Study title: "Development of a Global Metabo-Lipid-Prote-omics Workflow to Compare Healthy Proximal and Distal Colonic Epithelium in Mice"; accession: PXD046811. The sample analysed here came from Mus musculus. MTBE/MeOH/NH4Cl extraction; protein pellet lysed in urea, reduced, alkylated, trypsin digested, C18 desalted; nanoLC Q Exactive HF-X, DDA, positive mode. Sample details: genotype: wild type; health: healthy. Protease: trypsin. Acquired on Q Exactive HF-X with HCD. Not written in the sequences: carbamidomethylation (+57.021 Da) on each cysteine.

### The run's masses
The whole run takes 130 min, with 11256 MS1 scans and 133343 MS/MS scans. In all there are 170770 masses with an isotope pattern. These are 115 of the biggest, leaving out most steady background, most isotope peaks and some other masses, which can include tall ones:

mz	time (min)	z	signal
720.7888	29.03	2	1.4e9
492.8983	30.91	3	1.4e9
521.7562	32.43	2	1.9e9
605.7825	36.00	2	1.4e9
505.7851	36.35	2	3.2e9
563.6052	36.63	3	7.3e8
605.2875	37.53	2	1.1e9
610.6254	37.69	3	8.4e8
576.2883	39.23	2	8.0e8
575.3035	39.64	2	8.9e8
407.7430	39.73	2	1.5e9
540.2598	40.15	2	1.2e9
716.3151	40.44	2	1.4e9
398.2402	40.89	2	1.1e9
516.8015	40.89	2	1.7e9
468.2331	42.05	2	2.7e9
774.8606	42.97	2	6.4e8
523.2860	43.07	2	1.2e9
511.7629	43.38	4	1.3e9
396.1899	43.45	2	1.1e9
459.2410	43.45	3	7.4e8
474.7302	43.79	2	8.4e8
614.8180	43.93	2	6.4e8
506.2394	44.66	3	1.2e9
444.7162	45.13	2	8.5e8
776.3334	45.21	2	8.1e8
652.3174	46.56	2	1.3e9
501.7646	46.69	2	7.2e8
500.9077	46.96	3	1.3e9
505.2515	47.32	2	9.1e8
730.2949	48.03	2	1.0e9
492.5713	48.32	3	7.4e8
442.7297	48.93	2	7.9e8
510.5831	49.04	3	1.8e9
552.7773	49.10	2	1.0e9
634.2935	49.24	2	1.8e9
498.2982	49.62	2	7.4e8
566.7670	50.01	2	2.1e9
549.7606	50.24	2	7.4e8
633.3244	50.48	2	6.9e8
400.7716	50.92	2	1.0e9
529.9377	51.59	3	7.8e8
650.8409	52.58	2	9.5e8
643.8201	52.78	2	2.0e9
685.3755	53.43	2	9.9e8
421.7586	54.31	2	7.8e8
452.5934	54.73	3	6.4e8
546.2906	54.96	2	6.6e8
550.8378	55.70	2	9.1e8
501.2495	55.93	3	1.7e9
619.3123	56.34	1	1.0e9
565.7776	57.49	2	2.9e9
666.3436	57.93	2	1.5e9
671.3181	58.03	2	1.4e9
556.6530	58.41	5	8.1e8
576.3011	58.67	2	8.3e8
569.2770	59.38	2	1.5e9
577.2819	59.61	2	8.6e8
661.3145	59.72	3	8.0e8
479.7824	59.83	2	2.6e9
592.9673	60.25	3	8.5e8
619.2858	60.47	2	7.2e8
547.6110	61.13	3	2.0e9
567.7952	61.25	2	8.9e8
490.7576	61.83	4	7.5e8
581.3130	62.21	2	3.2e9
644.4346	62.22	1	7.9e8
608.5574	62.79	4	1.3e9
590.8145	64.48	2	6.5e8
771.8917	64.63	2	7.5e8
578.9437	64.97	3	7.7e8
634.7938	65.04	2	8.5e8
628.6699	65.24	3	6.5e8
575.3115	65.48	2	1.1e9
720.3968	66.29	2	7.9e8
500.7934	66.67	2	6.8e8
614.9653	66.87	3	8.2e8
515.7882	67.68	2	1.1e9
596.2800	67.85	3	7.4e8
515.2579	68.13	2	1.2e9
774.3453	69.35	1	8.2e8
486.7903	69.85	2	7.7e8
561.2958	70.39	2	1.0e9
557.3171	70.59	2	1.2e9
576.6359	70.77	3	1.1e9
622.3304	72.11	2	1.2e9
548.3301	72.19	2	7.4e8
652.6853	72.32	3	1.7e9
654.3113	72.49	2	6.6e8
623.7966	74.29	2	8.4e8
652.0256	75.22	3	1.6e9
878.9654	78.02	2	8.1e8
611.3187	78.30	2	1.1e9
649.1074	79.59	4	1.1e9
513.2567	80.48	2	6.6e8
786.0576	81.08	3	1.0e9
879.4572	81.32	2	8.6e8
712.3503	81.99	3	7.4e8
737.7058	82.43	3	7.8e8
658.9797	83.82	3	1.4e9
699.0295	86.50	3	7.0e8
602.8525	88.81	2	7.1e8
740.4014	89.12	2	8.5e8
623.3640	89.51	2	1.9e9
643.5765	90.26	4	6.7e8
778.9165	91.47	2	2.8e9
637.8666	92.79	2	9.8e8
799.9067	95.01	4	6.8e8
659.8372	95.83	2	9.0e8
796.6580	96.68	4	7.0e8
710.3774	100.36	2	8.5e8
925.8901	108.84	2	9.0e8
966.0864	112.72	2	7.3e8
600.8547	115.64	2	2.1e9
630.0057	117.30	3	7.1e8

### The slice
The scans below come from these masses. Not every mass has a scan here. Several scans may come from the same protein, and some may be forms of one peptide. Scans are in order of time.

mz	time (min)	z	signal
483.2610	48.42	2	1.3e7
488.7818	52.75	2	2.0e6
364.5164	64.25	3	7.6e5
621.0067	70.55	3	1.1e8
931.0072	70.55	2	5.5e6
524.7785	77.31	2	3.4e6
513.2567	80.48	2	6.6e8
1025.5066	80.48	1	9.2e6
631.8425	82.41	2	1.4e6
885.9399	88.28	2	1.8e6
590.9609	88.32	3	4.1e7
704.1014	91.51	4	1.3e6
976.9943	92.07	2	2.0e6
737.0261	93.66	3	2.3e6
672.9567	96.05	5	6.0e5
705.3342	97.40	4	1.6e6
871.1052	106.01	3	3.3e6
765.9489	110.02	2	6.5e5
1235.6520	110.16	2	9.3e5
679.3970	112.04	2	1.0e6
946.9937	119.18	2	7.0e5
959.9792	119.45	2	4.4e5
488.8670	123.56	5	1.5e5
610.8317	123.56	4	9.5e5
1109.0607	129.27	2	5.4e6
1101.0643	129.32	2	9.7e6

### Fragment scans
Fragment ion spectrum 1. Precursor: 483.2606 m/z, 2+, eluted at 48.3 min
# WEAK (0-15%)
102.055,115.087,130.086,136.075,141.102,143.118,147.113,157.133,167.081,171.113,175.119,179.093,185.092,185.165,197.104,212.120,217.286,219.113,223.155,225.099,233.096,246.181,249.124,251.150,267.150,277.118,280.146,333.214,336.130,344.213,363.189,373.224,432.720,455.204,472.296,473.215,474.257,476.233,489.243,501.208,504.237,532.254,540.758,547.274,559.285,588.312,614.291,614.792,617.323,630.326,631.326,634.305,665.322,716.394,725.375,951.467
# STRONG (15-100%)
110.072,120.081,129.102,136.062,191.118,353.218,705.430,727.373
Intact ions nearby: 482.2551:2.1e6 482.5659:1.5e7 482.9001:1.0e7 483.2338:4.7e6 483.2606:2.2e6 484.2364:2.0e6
Assignment: EMPFKVSK, 0.90
Peak annotations: 147.113 = y1, 333.214 = y3, 705.430 = y6, 353.218 = y6²⁺, 129.102 = y1-H2O, 130.086 = y1-NH3, 344.213 = y6-H2O²⁺, 102.055 = a1, 233.096 = a2, 474.257 = precursor-H2O²⁺, 373.224 = int(PFK), 120.081 = imm. F

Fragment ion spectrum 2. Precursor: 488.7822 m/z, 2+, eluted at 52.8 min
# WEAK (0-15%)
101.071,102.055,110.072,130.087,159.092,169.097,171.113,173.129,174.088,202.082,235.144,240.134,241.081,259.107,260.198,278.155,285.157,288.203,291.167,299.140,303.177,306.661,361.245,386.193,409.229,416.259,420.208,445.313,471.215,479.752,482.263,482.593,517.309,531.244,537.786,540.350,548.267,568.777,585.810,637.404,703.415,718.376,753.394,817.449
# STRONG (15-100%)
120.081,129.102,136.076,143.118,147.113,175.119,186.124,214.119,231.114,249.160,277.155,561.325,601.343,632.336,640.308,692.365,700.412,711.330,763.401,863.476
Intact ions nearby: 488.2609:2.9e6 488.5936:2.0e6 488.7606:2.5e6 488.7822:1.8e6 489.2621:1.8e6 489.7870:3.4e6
Assignment: IYVGQLQR, 0.99
Peak annotations: 175.119 = y1, 303.177 = y2, 416.259 = y3, 601.343 = y5, 700.412 = y6, 863.476 = y7, 277.155 = b2, 249.160 = a2, 285.157 = int(VGQ), 101.071 = imm. Q, 136.076 = imm. Y

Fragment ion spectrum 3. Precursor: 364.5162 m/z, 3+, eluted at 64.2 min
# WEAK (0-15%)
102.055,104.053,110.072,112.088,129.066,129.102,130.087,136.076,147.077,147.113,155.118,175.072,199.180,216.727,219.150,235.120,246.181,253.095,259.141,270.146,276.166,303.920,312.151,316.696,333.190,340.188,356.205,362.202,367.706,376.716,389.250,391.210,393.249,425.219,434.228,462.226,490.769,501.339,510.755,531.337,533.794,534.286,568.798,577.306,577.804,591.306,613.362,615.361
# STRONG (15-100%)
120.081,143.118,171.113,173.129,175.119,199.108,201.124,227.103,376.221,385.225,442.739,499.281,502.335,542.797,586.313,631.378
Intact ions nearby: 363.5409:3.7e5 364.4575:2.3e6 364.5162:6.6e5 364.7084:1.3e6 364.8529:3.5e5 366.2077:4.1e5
Assignment: APHDFMFVK, 0.90
Peak annotations: 147.113 = y1, 246.181 = y2, 393.249 = y3, 462.226 = y7²⁺, 510.755 = y8²⁺, 129.102 = y1-H2O, 130.087 = y1-NH3, 376.221 = y3-NH3, 104.053 = imm. M, 110.072 = imm. H, 120.081 = imm. F

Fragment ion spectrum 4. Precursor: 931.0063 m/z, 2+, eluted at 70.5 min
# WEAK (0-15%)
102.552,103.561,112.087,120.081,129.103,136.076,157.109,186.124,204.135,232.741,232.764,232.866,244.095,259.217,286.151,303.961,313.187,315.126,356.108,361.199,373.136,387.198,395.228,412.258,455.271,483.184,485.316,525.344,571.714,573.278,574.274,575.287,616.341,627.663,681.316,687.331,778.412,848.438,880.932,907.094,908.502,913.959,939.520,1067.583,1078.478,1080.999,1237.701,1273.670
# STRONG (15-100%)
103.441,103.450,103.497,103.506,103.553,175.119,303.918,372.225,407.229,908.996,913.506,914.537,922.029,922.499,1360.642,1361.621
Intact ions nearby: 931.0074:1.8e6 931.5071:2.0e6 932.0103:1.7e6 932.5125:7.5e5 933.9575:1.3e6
Assignment: RGLQATQLAQGLGYTGAR, 0.90
Peak annotations: 175.119 = y1, 455.271 = b4, 939.520 = b9, 1067.583 = b10, 1237.701 = b12, 157.109 = y1-H2O, 286.151 = y3-NH3, 387.198 = y4-NH3, 922.499 = precursor-NH3²⁺, 112.087 = imm. R-NH3, 136.076 = imm. Y

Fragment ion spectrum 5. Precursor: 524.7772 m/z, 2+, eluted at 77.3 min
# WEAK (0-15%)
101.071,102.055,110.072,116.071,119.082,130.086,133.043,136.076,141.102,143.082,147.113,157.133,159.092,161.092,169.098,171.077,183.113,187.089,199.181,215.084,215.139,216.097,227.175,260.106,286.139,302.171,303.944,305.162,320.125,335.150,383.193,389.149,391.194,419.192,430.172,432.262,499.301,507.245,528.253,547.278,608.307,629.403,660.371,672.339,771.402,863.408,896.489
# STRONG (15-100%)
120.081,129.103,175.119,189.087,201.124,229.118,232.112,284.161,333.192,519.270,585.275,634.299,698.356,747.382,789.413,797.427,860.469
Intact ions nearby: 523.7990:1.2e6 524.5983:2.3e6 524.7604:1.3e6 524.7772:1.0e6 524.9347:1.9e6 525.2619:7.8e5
Assignment: STLIDALCR, 0.99
Peak annotations: 175.119 = y1, 335.150 = y2, 519.270 = y4, 634.299 = y5, 747.382 = y6, 860.469 = y7, 189.087 = b2, 302.171 = b3, 171.077 = b2-H2O, 284.161 = b3-H2O, 161.092 = a2, 133.043 = imm. C(cam)
Probably co-isolated: CVELDVWK, 2+, precursor 524.76. Ions: 147.113 = y1, 260.106 = b2, 333.192 = y2, 389.149 = b3, 432.262 = y3, 660.371 = y5, 789.413 = y6

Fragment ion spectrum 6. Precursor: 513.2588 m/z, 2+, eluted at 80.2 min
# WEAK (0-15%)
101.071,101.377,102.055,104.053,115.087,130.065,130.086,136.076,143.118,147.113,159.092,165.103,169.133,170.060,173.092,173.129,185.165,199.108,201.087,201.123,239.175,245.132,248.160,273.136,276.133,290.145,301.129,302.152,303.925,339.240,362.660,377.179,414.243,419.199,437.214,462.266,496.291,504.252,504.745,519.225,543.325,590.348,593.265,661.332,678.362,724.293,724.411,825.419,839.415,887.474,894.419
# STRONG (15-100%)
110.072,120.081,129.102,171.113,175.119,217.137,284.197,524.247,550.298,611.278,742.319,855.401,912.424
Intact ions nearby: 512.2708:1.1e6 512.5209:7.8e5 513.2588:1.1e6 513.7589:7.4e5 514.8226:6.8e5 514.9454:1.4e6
Assignment: LGLMSFSDR, 0.99
Peak annotations: 175.119 = y1, 290.145 = y2, 377.179 = y3, 524.247 = y4, 611.278 = y5, 742.319 = y6, 855.401 = y7, 912.424 = y8, 171.113 = b2, 284.197 = b3, 593.265 = y5-H2O, 362.660 = y6-H2O²⁺, 419.199 = y7-H2O²⁺, 894.419 = y8-H2O, 143.118 = a2, 504.252 = precursor-H2O²⁺, 504.745 = precursor-NH3²⁺, 217.137 = int(LM-CO), 245.132 = int(LM), 302.152 = int(GLM), 104.053 = imm. M, 120.081 = imm. F

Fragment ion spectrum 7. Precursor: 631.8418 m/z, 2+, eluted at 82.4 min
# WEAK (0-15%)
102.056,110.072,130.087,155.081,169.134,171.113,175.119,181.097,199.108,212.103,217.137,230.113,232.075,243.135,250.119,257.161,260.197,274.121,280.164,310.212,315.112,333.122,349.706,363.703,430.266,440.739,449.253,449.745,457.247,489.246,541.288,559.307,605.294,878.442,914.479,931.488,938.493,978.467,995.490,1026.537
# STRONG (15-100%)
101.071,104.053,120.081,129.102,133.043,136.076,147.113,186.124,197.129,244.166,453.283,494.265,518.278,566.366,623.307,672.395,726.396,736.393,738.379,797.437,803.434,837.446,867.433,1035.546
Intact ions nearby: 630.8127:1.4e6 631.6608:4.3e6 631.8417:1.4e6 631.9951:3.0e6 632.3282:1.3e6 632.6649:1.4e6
Assignment: AGVPTVSFSELR, 0.90
Peak annotations: 175.119 = y1, 738.379 = y6, 837.446 = y7, 938.493 = y8, 1035.546 = y9, 518.278 = y9²⁺, 101.071 = a2, 102.056 = imm. E, 120.081 = imm. F

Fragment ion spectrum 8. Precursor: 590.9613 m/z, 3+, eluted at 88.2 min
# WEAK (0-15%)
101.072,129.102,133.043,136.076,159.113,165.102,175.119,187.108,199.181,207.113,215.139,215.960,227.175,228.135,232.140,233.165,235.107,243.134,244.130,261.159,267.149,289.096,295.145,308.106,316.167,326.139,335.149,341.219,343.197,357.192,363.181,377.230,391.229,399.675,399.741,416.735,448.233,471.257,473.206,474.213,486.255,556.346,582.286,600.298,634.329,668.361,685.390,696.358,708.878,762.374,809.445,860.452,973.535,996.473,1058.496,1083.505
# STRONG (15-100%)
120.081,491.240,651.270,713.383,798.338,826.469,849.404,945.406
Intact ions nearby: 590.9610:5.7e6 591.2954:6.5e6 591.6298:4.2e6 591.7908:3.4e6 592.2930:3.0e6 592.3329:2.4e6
Assignment: LEDKNLIFFCQMGR, 0.99
Peak annotations: 175.119 = y1, 232.140 = y2, 363.181 = y3, 491.240 = y4, 651.270 = y5, 326.139 = y5²⁺, 798.338 = y6, 399.675 = y6²⁺, 945.406 = y7, 473.206 = y7²⁺, 1058.496 = y8, 243.134 = b2, 486.255 = b4, 600.298 = b5, 713.383 = b6, 357.192 = b6²⁺, 826.469 = b7, 973.535 = b8, 474.213 = y4-NH3, 582.286 = b5-H2O, 696.358 = b6-NH3, 809.445 = b7-NH3, 215.139 = a2, 685.390 = a6, 199.181 = int(LI-CO), 227.175 = int(LI), 228.135 = int(NL), 233.165 = int(IF-CO), 244.130 = int(DK), 261.159 = int(IF), 267.149 = int(FF-CO), 289.096 = int(CQ), 295.145 = int(FF), 308.106 = int(FC), 341.219 = int(NLI), 471.257 = int(DKNL), 101.072 = imm. Q, 120.081 = imm. F, 133.043 = imm. C(cam)
Probably co-isolated: VSFSQWLCR, 2+, precursor 591.79. Ions: 187.108 = b2, 335.149 = y2, 448.233 = y3, 762.374 = y5, 849.404 = y6, 996.473 = y7, 1083.505 = y8

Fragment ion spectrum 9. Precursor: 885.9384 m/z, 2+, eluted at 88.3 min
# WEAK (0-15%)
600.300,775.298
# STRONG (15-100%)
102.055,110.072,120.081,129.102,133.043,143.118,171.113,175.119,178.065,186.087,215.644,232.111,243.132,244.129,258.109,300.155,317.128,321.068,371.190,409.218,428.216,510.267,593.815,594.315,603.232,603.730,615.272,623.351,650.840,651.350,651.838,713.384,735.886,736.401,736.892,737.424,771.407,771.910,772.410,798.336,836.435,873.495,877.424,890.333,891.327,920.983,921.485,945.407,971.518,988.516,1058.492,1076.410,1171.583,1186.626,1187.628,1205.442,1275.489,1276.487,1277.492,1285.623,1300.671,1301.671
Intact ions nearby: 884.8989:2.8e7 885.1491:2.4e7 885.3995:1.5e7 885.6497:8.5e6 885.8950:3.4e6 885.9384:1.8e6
The same neutral mass as scan 8, at another charge and at about the same time. Recurring here: scan 8's b2, b5, b6, y1, y6, y7 and y8.
Assignment: LEDKNLIFFCQMGR, 0.99
Peak annotations: 175.119 = y1, 798.336 = y6, 945.407 = y7, 1058.492 = y8, 1171.583 = y9, 1285.623 = y10, 243.132 = b2, 600.300 = b5, 713.384 = b6, 877.424 = precursor-NH3²⁺, 102.055 = imm. E, 120.081 = imm. F, 133.043 = imm. C(cam)

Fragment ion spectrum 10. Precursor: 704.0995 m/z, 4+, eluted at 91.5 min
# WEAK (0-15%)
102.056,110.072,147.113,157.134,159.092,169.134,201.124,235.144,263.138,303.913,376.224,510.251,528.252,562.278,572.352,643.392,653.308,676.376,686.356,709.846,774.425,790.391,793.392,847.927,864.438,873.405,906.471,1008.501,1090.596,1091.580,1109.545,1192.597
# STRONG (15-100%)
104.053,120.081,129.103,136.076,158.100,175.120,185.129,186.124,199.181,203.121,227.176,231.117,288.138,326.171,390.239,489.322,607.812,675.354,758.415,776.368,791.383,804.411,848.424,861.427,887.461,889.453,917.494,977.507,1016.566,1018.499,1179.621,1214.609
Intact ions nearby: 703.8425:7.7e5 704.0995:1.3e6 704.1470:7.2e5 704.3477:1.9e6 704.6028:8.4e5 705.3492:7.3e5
Assignment: MVGLSVGQMHATGLSEPVEITFSHER isolated at M+1, 0.85
Peak annotations: 175.120 = y1, 528.252 = y4, 776.368 = y6, 889.453 = y7, 1018.499 = y8, 1214.609 = y10, 607.812 = y10²⁺, 861.427 = y24³⁺, 231.117 = b2, 288.138 = b3, 848.424 = b17²⁺, 791.383 = b16-NH3²⁺, 203.121 = a2, 326.171 = int(EPV), 102.056 = imm. E, 104.053 = imm. M, 110.072 = imm. H, 120.081 = imm. F

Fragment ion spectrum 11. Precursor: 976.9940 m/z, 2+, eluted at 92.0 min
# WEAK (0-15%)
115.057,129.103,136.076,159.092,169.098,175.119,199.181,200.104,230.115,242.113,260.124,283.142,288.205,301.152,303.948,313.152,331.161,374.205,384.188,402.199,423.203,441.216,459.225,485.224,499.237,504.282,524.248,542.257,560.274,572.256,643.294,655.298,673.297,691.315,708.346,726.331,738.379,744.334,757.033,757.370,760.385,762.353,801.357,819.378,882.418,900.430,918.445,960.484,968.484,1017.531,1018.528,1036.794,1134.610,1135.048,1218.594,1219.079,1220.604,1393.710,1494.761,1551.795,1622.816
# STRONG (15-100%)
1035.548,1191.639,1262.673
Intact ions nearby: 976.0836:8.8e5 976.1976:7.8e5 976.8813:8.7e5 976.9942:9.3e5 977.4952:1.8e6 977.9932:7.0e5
Against scan 7, the neutral mass is about 690.30 Da heavier. The peaks in common include scan 7's y1, y6 and y9.
Assignment: TSAAAGTMAGVPTVSFSELR, 0.99
Peak annotations: 175.119 = y1, 288.205 = y2, 504.282 = y4, 738.379 = y6, 1035.548 = y9, 1134.610 = y10, 1191.639 = y11, 1262.673 = y12, 1393.710 = y13, 1494.761 = y14, 1551.795 = y15, 1622.816 = y16, 260.124 = b3, 331.161 = b4, 402.199 = b5, 459.225 = b6, 560.274 = b7, 691.315 = b8, 762.353 = b9, 819.378 = b10, 918.445 = b11, 1017.531 = y9-H2O, 1018.528 = y9-NH3, 242.113 = b3-H2O, 313.152 = b4-H2O, 384.188 = b5-H2O, 441.216 = b6-H2O, 542.257 = b7-H2O, 673.297 = b8-H2O, 744.334 = b9-H2O, 801.357 = b10-H2O, 900.430 = b11-H2O, 374.205 = a5, 968.484 = precursor-NH3²⁺, 200.104 = int(AAG), 230.115 = int(SAA), 301.152 = int(SAAA)

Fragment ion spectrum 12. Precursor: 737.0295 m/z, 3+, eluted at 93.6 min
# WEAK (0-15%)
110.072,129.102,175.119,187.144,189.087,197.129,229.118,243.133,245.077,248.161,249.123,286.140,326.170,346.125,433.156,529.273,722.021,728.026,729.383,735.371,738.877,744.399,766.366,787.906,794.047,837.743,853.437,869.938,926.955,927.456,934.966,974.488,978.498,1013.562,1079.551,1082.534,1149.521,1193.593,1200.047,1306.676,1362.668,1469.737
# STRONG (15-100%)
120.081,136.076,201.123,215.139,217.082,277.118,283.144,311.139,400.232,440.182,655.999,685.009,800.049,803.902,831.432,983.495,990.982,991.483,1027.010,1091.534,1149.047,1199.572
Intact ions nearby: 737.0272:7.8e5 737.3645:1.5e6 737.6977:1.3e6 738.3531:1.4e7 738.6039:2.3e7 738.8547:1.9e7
Assignment: DLGADYVLTEEELRMPETK, 0.90
Peak annotations: 248.161 = y2, 1362.668 = y11, 787.906 = y13²⁺, 926.955 = y15²⁺, 990.982 = y17²⁺, 229.118 = b2, 286.140 = b3, 129.102 = y1-H2O, 201.123 = a2, 136.076 = imm. Y, 927.456 = y15²⁺ M+1, 991.483 = y17²⁺ M+1

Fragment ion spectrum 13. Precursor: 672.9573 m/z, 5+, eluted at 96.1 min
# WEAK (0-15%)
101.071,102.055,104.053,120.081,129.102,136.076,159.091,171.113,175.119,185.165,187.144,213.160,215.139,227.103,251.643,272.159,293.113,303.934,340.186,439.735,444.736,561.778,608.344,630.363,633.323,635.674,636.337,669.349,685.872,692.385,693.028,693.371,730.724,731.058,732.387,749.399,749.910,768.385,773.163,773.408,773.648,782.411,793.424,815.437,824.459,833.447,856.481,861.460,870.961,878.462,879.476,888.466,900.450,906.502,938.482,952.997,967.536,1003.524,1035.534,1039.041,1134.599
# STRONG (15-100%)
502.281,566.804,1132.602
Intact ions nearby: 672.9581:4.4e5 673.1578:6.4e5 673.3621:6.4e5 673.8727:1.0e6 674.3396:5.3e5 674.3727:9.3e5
Assignment: IGTPPKEGVYELATFQMKPGGPALWGNAFKR, 0.90
Peak annotations: 175.119 = y1, 692.385 = y6, 878.462 = y7, 439.735 = y7²⁺, 685.872 = y13²⁺, 749.910 = y14²⁺, 815.437 = y15²⁺, 879.476 = y16²⁺, 952.997 = y17²⁺, 635.674 = y17³⁺, 1003.524 = y18²⁺, 669.349 = y18³⁺, 1039.041 = y19²⁺, 693.028 = y19³⁺, 730.724 = y20³⁺, 171.113 = b2, 272.159 = b3, 870.961 = y16-NH3²⁺, 793.424 = b15-H2O²⁺, 1035.534 = b19-H2O²⁺, 101.071 = imm. Q, 102.055 = imm. E, 104.053 = imm. M, 120.081 = imm. F, 136.076 = imm. Y, 159.091 = imm. W, 731.058 = y20³⁺ M+1

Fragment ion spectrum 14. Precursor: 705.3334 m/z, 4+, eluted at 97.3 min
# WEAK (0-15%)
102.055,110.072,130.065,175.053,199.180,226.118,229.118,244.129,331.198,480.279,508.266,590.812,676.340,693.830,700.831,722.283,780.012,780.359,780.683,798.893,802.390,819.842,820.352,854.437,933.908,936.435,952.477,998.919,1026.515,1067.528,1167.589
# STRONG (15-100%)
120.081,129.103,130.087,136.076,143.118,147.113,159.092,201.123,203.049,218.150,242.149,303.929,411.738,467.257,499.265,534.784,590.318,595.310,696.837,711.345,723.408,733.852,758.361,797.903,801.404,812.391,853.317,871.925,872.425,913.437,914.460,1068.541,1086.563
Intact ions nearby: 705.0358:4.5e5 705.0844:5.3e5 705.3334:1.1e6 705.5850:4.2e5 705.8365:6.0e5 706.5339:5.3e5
Assignment: unknown

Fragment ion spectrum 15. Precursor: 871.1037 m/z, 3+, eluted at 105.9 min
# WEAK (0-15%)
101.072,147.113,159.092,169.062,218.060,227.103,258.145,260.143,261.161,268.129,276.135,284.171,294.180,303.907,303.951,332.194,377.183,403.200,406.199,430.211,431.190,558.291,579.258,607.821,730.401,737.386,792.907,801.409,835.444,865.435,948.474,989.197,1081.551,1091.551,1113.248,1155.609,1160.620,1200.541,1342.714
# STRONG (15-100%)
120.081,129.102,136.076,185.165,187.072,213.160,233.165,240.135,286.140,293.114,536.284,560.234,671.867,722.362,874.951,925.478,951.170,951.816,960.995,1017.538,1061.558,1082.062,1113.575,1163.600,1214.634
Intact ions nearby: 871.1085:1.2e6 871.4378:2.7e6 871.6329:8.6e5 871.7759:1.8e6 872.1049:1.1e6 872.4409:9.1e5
Assignment: EGVYELATFQMKPGGPALWGNAFK, 0.99
Peak annotations: 147.113 = y1, 294.180 = y2, 240.135 = y4²⁺, 536.284 = y5, 722.362 = y6, 835.444 = y7, 1214.634 = y12, 607.821 = y12²⁺, 671.867 = y13²⁺, 737.386 = y14²⁺, 874.951 = y16²⁺, 925.478 = y17²⁺, 960.995 = y18²⁺, 1017.538 = y19²⁺, 1082.062 = y20²⁺, 1163.600 = y21²⁺, 187.072 = b2, 286.140 = b3, 129.102 = y1-H2O, 792.907 = y15-NH3²⁺, 169.062 = b2-H2O, 268.129 = b3-H2O, 431.190 = b4-H2O, 560.234 = b5-H2O, 258.145 = a3, 865.435 = precursor-NH3³⁺, 260.143 = int(MK), 276.135 = int(FQ), 293.114 = int(YE), 377.183 = int(TFQ), 406.199 = int(YEL), 101.072 = imm. Q, 120.081 = imm. F, 136.076 = imm. Y, 159.092 = imm. W

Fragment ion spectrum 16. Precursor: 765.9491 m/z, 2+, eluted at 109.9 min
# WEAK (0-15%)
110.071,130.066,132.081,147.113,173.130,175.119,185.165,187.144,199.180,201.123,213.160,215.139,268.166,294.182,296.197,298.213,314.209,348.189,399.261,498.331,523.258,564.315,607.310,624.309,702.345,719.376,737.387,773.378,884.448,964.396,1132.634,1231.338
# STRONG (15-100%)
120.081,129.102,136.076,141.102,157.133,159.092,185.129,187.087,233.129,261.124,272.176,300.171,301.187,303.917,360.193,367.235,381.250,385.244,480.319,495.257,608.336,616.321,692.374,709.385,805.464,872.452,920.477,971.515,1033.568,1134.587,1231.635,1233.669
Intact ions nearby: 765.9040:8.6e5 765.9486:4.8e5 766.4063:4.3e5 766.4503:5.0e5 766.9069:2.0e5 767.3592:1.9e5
Assignment: LAITVLDIGAGNVFK, 0.99
Peak annotations: 147.113 = y1, 294.182 = y2, 564.315 = y5, 692.374 = y7, 805.464 = y8, 920.477 = y9, 1033.568 = y10, 1132.634 = y11, 185.129 = b2, 298.213 = b3, 399.261 = b4, 498.331 = b5, 129.102 = y1-H2O, 608.336 = y12-H2O²⁺, 381.250 = b4-H2O, 480.319 = b5-H2O, 157.133 = a2, 296.197 = int(ITV-H2O), 314.209 = int(ITV), 385.244 = int(AITV), 120.081 = imm. F
Probably co-isolated: IWPYVYTLFSNK, 2+, precursor 765.90. Ions: 300.171 = b2, 348.189 = y3, 495.257 = y4, 709.385 = y6, 872.452 = y7, 971.515 = y8, 1134.587 = y9, 1231.635 = y10

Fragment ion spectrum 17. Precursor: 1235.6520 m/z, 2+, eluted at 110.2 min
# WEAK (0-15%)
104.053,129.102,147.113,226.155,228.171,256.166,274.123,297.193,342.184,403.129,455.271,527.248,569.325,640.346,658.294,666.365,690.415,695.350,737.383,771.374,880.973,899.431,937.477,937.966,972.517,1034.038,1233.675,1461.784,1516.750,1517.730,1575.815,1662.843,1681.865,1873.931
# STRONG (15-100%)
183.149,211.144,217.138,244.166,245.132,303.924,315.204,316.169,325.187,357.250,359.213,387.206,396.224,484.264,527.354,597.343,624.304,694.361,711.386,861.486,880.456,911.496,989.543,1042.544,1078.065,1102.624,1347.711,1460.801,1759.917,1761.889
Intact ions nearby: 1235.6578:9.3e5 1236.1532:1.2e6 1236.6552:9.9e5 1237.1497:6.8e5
Assignment: MLAAPINPSDINMIQGNYGLLPK, 0.99
Peak annotations: 147.113 = y1, 244.166 = y2, 357.250 = y3, 527.354 = y5, 690.415 = y6, 861.486 = y8, 989.543 = y9, 1102.624 = y10, 1233.675 = y11, 1347.711 = y12, 1460.801 = y13, 1575.815 = y14, 1662.843 = y15, 1759.917 = y16, 880.456 = y16²⁺, 1873.931 = y17, 937.477 = y17²⁺, 1042.544 = y19²⁺, 1078.065 = y20²⁺, 245.132 = b2, 316.169 = b3, 387.206 = b4, 484.264 = b5, 597.343 = b6, 711.386 = b7, 129.102 = y1-H2O, 226.155 = y2-H2O, 972.517 = y9-NH3, 1034.038 = y19-NH3²⁺, 694.361 = b7-NH3, 217.138 = a2, 359.213 = a4, 183.149 = int(PI-CO), 211.144 = int(PI), 256.166 = int(LAA), 325.187 = int(PIN), 396.224 = int(APIN), 527.248 = int(PSDIN), 104.053 = imm. M

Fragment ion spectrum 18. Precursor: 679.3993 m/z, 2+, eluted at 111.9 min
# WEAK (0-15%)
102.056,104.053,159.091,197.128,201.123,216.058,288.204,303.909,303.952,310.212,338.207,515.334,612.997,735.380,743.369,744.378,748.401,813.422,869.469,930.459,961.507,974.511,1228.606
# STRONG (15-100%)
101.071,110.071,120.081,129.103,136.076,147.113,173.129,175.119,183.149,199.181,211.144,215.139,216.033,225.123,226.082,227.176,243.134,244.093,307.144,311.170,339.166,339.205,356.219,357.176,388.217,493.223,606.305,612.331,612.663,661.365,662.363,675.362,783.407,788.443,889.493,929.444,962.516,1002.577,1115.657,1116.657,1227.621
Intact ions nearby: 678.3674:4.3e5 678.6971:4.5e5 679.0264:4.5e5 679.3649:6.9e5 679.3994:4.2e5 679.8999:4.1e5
Assignment: ELILTLCNLIR, 0.99
Peak annotations: 175.119 = y1, 288.204 = y2, 515.334 = y4, 675.362 = y5, 788.443 = y6, 889.493 = y7, 1002.577 = y8, 1115.657 = y9, 243.134 = b2, 356.219 = b3, 225.123 = b2-H2O, 338.207 = b3-H2O, 102.056 = a1, 215.139 = a2, 1116.657 = y9 M+1
Probably co-isolated: ENLLPLQGQLWHLWCK, 3+, precursor 679.03. Ions: 147.113 = y1, 244.093 = b2, 307.144 = y2, 357.176 = b3, 493.223 = y3, 606.305 = y4, 743.369 = y5, 929.444 = y6

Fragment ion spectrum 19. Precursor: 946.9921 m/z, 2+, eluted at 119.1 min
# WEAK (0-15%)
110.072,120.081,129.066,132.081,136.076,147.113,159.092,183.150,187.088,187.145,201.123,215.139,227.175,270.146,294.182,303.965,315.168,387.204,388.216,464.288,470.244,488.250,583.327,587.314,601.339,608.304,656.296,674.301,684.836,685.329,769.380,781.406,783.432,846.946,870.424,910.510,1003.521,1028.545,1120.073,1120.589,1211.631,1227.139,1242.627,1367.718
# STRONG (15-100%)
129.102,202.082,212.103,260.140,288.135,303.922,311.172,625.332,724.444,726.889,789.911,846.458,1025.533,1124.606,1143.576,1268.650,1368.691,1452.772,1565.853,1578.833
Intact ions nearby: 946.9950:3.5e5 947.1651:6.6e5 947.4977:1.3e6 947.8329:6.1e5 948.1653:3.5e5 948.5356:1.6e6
Assignment: SNLPNVGSVDADFLGLFK, 0.99
Peak annotations: 147.113 = y1, 294.182 = y2, 464.288 = y4, 724.444 = y6, 910.510 = y8, 1025.533 = y9, 1124.606 = y10, 1211.631 = y11, 1268.650 = y12, 1367.718 = y13, 1578.833 = y15, 789.911 = y15²⁺, 846.458 = y16²⁺, 202.082 = b2, 315.168 = b3, 625.332 = b6, 769.380 = b8, 129.102 = y1-H2O, 781.406 = y15-NH3²⁺, 608.304 = b6-NH3, 311.172 = int(PNV), 120.081 = imm. F

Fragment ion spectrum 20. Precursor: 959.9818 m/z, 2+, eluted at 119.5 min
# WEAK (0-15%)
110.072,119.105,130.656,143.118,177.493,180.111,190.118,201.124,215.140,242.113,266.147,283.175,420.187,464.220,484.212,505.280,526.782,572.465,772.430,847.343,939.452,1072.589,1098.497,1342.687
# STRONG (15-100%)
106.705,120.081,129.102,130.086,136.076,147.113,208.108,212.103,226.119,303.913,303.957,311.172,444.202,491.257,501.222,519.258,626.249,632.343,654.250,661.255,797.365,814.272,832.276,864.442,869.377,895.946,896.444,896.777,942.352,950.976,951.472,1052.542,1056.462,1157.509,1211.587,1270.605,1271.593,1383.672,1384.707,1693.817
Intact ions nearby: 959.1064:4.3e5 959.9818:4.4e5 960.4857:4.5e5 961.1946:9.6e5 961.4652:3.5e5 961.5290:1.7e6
Assignment: QPPNVILTCVFWDMAK, 0.99
Peak annotations: 147.113 = y1, 464.220 = y4, 797.365 = y6, 896.444 = y7, 1056.462 = y8, 1157.509 = y9, 1270.605 = y10, 1383.672 = y11, 1693.817 = y14, 895.946 = y15²⁺, 226.119 = b2, 129.102 = y1-H2O, 130.086 = y1-NH3, 201.124 = y2-NH3, 208.108 = b2-H2O, 420.187 = b4-NH3, 519.258 = b5-NH3, 632.343 = b6-NH3, 950.976 = precursor-H2O²⁺, 951.472 = precursor-NH3²⁺, 311.172 = int(PNV), 120.081 = imm. F

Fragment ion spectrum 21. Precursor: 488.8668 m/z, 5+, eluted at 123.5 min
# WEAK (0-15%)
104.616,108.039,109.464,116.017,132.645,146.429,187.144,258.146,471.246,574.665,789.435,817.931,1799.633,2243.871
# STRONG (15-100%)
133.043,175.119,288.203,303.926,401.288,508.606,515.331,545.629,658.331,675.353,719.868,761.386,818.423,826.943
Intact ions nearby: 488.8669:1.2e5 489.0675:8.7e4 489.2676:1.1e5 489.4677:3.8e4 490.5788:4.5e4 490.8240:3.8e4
Compared with scan 18, the neutral mass is about 1082.51 Da heavier. The peaks in common include scan 18's y1, y2 and y4.
Assignment: KNHSPDEFKELILTLCNLIR, 0.90
Peak annotations: 175.119 = y1, 288.203 = y2, 401.288 = y3, 515.331 = y4, 719.868 = b12²⁺, 826.943 = b14²⁺, 658.331 = y5-NH3, 817.931 = b14-H2O²⁺, 818.423 = b14-NH3²⁺, 258.146 = int(KE), 133.043 = imm. C(cam)

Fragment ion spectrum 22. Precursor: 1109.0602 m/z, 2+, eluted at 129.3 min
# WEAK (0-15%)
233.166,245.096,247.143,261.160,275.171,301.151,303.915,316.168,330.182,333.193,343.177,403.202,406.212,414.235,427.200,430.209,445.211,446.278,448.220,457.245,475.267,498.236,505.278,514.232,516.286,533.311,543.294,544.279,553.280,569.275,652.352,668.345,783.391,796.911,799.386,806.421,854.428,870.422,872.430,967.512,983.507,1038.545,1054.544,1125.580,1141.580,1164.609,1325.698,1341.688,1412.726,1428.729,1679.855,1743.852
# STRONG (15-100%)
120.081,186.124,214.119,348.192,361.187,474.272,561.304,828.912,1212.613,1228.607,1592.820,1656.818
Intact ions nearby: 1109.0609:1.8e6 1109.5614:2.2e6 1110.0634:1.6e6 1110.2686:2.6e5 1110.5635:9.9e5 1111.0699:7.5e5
Assignment: NVFLSPMSISSALAM[+15.9949]VFMGAK, 0.80; else NVFLSPM[+15.9949]SISSALAMVFMGAK, 0.15
Same sequence; the site is what is uncertain.
Peak annotations, taking the likeliest candidate: 275.171 = y3, 406.212 = y4, 553.280 = y5, 652.352 = y6, 799.386 = y7, 870.422 = y8, 983.507 = y9, 1054.544 = y10, 1141.580 = y11, 1228.607 = y12, 1341.688 = y13, 1428.729 = y14, 1656.818 = y16, 828.912 = y16²⁺, 1743.852 = y17, 872.430 = y17²⁺, 214.119 = b2, 361.187 = b3, 474.272 = b4, 561.304 = b5, 806.421 = y8-CH4SO, 1164.609 = y12-CH4SO, 1592.820 = y16-CH4SO, 796.911 = y16-CH4SO²⁺, 1679.855 = y17-CH4SO, 343.177 = b3-H2O, 457.245 = b4-NH3, 543.294 = b5-H2O, 544.279 = b5-NH3, 186.124 = a2, 333.193 = a3, 446.278 = a4, 533.311 = a5, 233.166 = int(FL-CO), 247.143 = int(VF), 261.160 = int(FL), 330.182 = int(FLS-H2O), 348.192 = int(FLS), 403.202 = int(ALAM[+15.9949]), 120.081 = imm. F

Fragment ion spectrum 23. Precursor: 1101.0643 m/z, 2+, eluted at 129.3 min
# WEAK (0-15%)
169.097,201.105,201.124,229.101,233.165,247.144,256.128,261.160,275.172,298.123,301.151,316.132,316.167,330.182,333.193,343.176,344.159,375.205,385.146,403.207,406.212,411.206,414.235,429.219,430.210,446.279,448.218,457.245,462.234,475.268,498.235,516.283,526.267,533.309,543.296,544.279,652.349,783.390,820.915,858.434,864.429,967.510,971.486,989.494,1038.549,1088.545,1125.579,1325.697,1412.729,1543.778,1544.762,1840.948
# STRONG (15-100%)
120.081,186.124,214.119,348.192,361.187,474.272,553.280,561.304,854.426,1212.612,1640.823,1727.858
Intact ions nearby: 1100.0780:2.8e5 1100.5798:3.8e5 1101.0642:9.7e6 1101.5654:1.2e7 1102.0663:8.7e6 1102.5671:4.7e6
Assignment: NVFLSPMSISSALAMVFMGAK, 0.99
Peak annotations: 275.172 = y3, 406.212 = y4, 553.280 = y5, 652.349 = y6, 783.390 = y7, 854.426 = y8, 967.510 = y9, 1038.549 = y10, 1125.579 = y11, 1212.612 = y12, 1325.697 = y13, 1412.729 = y14, 1543.778 = y15, 1640.823 = y16, 820.915 = y16²⁺, 1727.858 = y17, 864.429 = y17²⁺, 1840.948 = y18, 214.119 = b2, 361.187 = b3, 474.272 = b4, 561.304 = b5, 201.124 = y2-NH3, 343.176 = b3-H2O, 344.159 = b3-NH3, 457.245 = b4-NH3, 543.296 = b5-H2O, 544.279 = b5-NH3, 186.124 = a2, 333.193 = a3, 446.279 = a4, 533.309 = a5, 201.105 = int(PM-CO), 229.101 = int(PM), 233.165 = int(FL-CO), 247.144 = int(VF), 261.160 = int(FL), 298.123 = int(SPM-H2O), 316.132 = int(SPM), 316.167 = int(LAM), 330.182 = int(FLS-H2O), 348.192 = int(FLS), 429.219 = int(LSPM), 120.081 = imm. F

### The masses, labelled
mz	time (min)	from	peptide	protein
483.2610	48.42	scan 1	EMPFKVSK	Serpinb6
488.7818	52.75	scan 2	IYVGQLQR	Suds3
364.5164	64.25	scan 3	APHDFMFVK	Dpp8
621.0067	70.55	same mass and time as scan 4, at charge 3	RGLQATQLAQGLGYTGAR	Tstd1
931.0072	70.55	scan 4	RGLQATQLAQGLGYTGAR	Tstd1
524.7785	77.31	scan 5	STLIDALCR	Tpp2
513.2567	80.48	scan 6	LGLMSFSDR	Col6a5
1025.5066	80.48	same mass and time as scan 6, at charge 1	LGLMSFSDR	Col6a5
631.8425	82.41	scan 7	AGVPTVSFSELR	Tstd1
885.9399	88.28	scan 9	LEDKNLIFFCQMGR	Tstd1
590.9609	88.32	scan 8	LEDKNLIFFCQMGR	Tstd1
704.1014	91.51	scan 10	MVGLSVGQMHATGLSEPVEITFSHER isolated at M+1	Adgrg3
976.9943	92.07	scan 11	TSAAAGTMAGVPTVSFSELR	Tstd1
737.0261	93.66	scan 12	DLGADYVLTEEELRMPETK	Mecr
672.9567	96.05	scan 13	IGTPPKEGVYELATFQMKPGGPALWGNAFKR	Nipsnap3b
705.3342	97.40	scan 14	unknown	-
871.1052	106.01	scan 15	EGVYELATFQMKPGGPALWGNAFK	Nipsnap3b
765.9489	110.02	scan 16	LAITVLDIGAGNVFK	Adgrg3
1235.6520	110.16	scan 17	MLAAPINPSDINMIQGNYGLLPK	Mecr
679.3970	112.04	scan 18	ELILTLCNLIR	Mecr
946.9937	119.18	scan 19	SNLPNVGSVDADFLGLFK	Crybg1
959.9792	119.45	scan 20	QPPNVILTCVFWDMAK	Adgrg3
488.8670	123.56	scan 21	KNHSPDEFKELILTLCNLIR	Mecr
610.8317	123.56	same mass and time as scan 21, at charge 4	KNHSPDEFKELILTLCNLIR	Mecr
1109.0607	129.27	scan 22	NVFLSPMSISSALAM[+15.9949]VFMGAK (site uncertain)	Serpinb6
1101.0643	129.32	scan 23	NVFLSPMSISSALAMVFMGAK	Serpinb6

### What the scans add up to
- Scans 1, 22 and 23: 2 peptides of Serpin B6 (Serpinb6, Q60854). These scans cover residues 26-46 and 186-193 of its 378 residues.
- Scans 4, 7, 8, 9 and 11: 4 peptides of Thiosulfate sulfurtransferase (rhodanese)-like domain containing 1 (Tstd1, E9PY03). These scans cover residues 12-31 and 88-119 of its 133 residues.
- Scans 10, 16 and 20: 3 peptides of Adhesion G protein-coupled receptor G3 (Adgrg3, Q8R0T6). These scans cover residues 148-162 and 179-220 of its 542 residues.
- Scans 12, 17, 18 and 21: 4 peptides of Enoyl-[acyl-carrier-protein] reductase, mitochondrial (Mecr, Q9DCS3). These scans cover residues 77-99, 230-248 and 317-336 of its 373 residues.
- Scans 13 and 15: 2 peptides of Protein NipSnap homolog 3B (Nipsnap3b, Q9CQE1). These scans cover residues 137-167 of its 247 residues.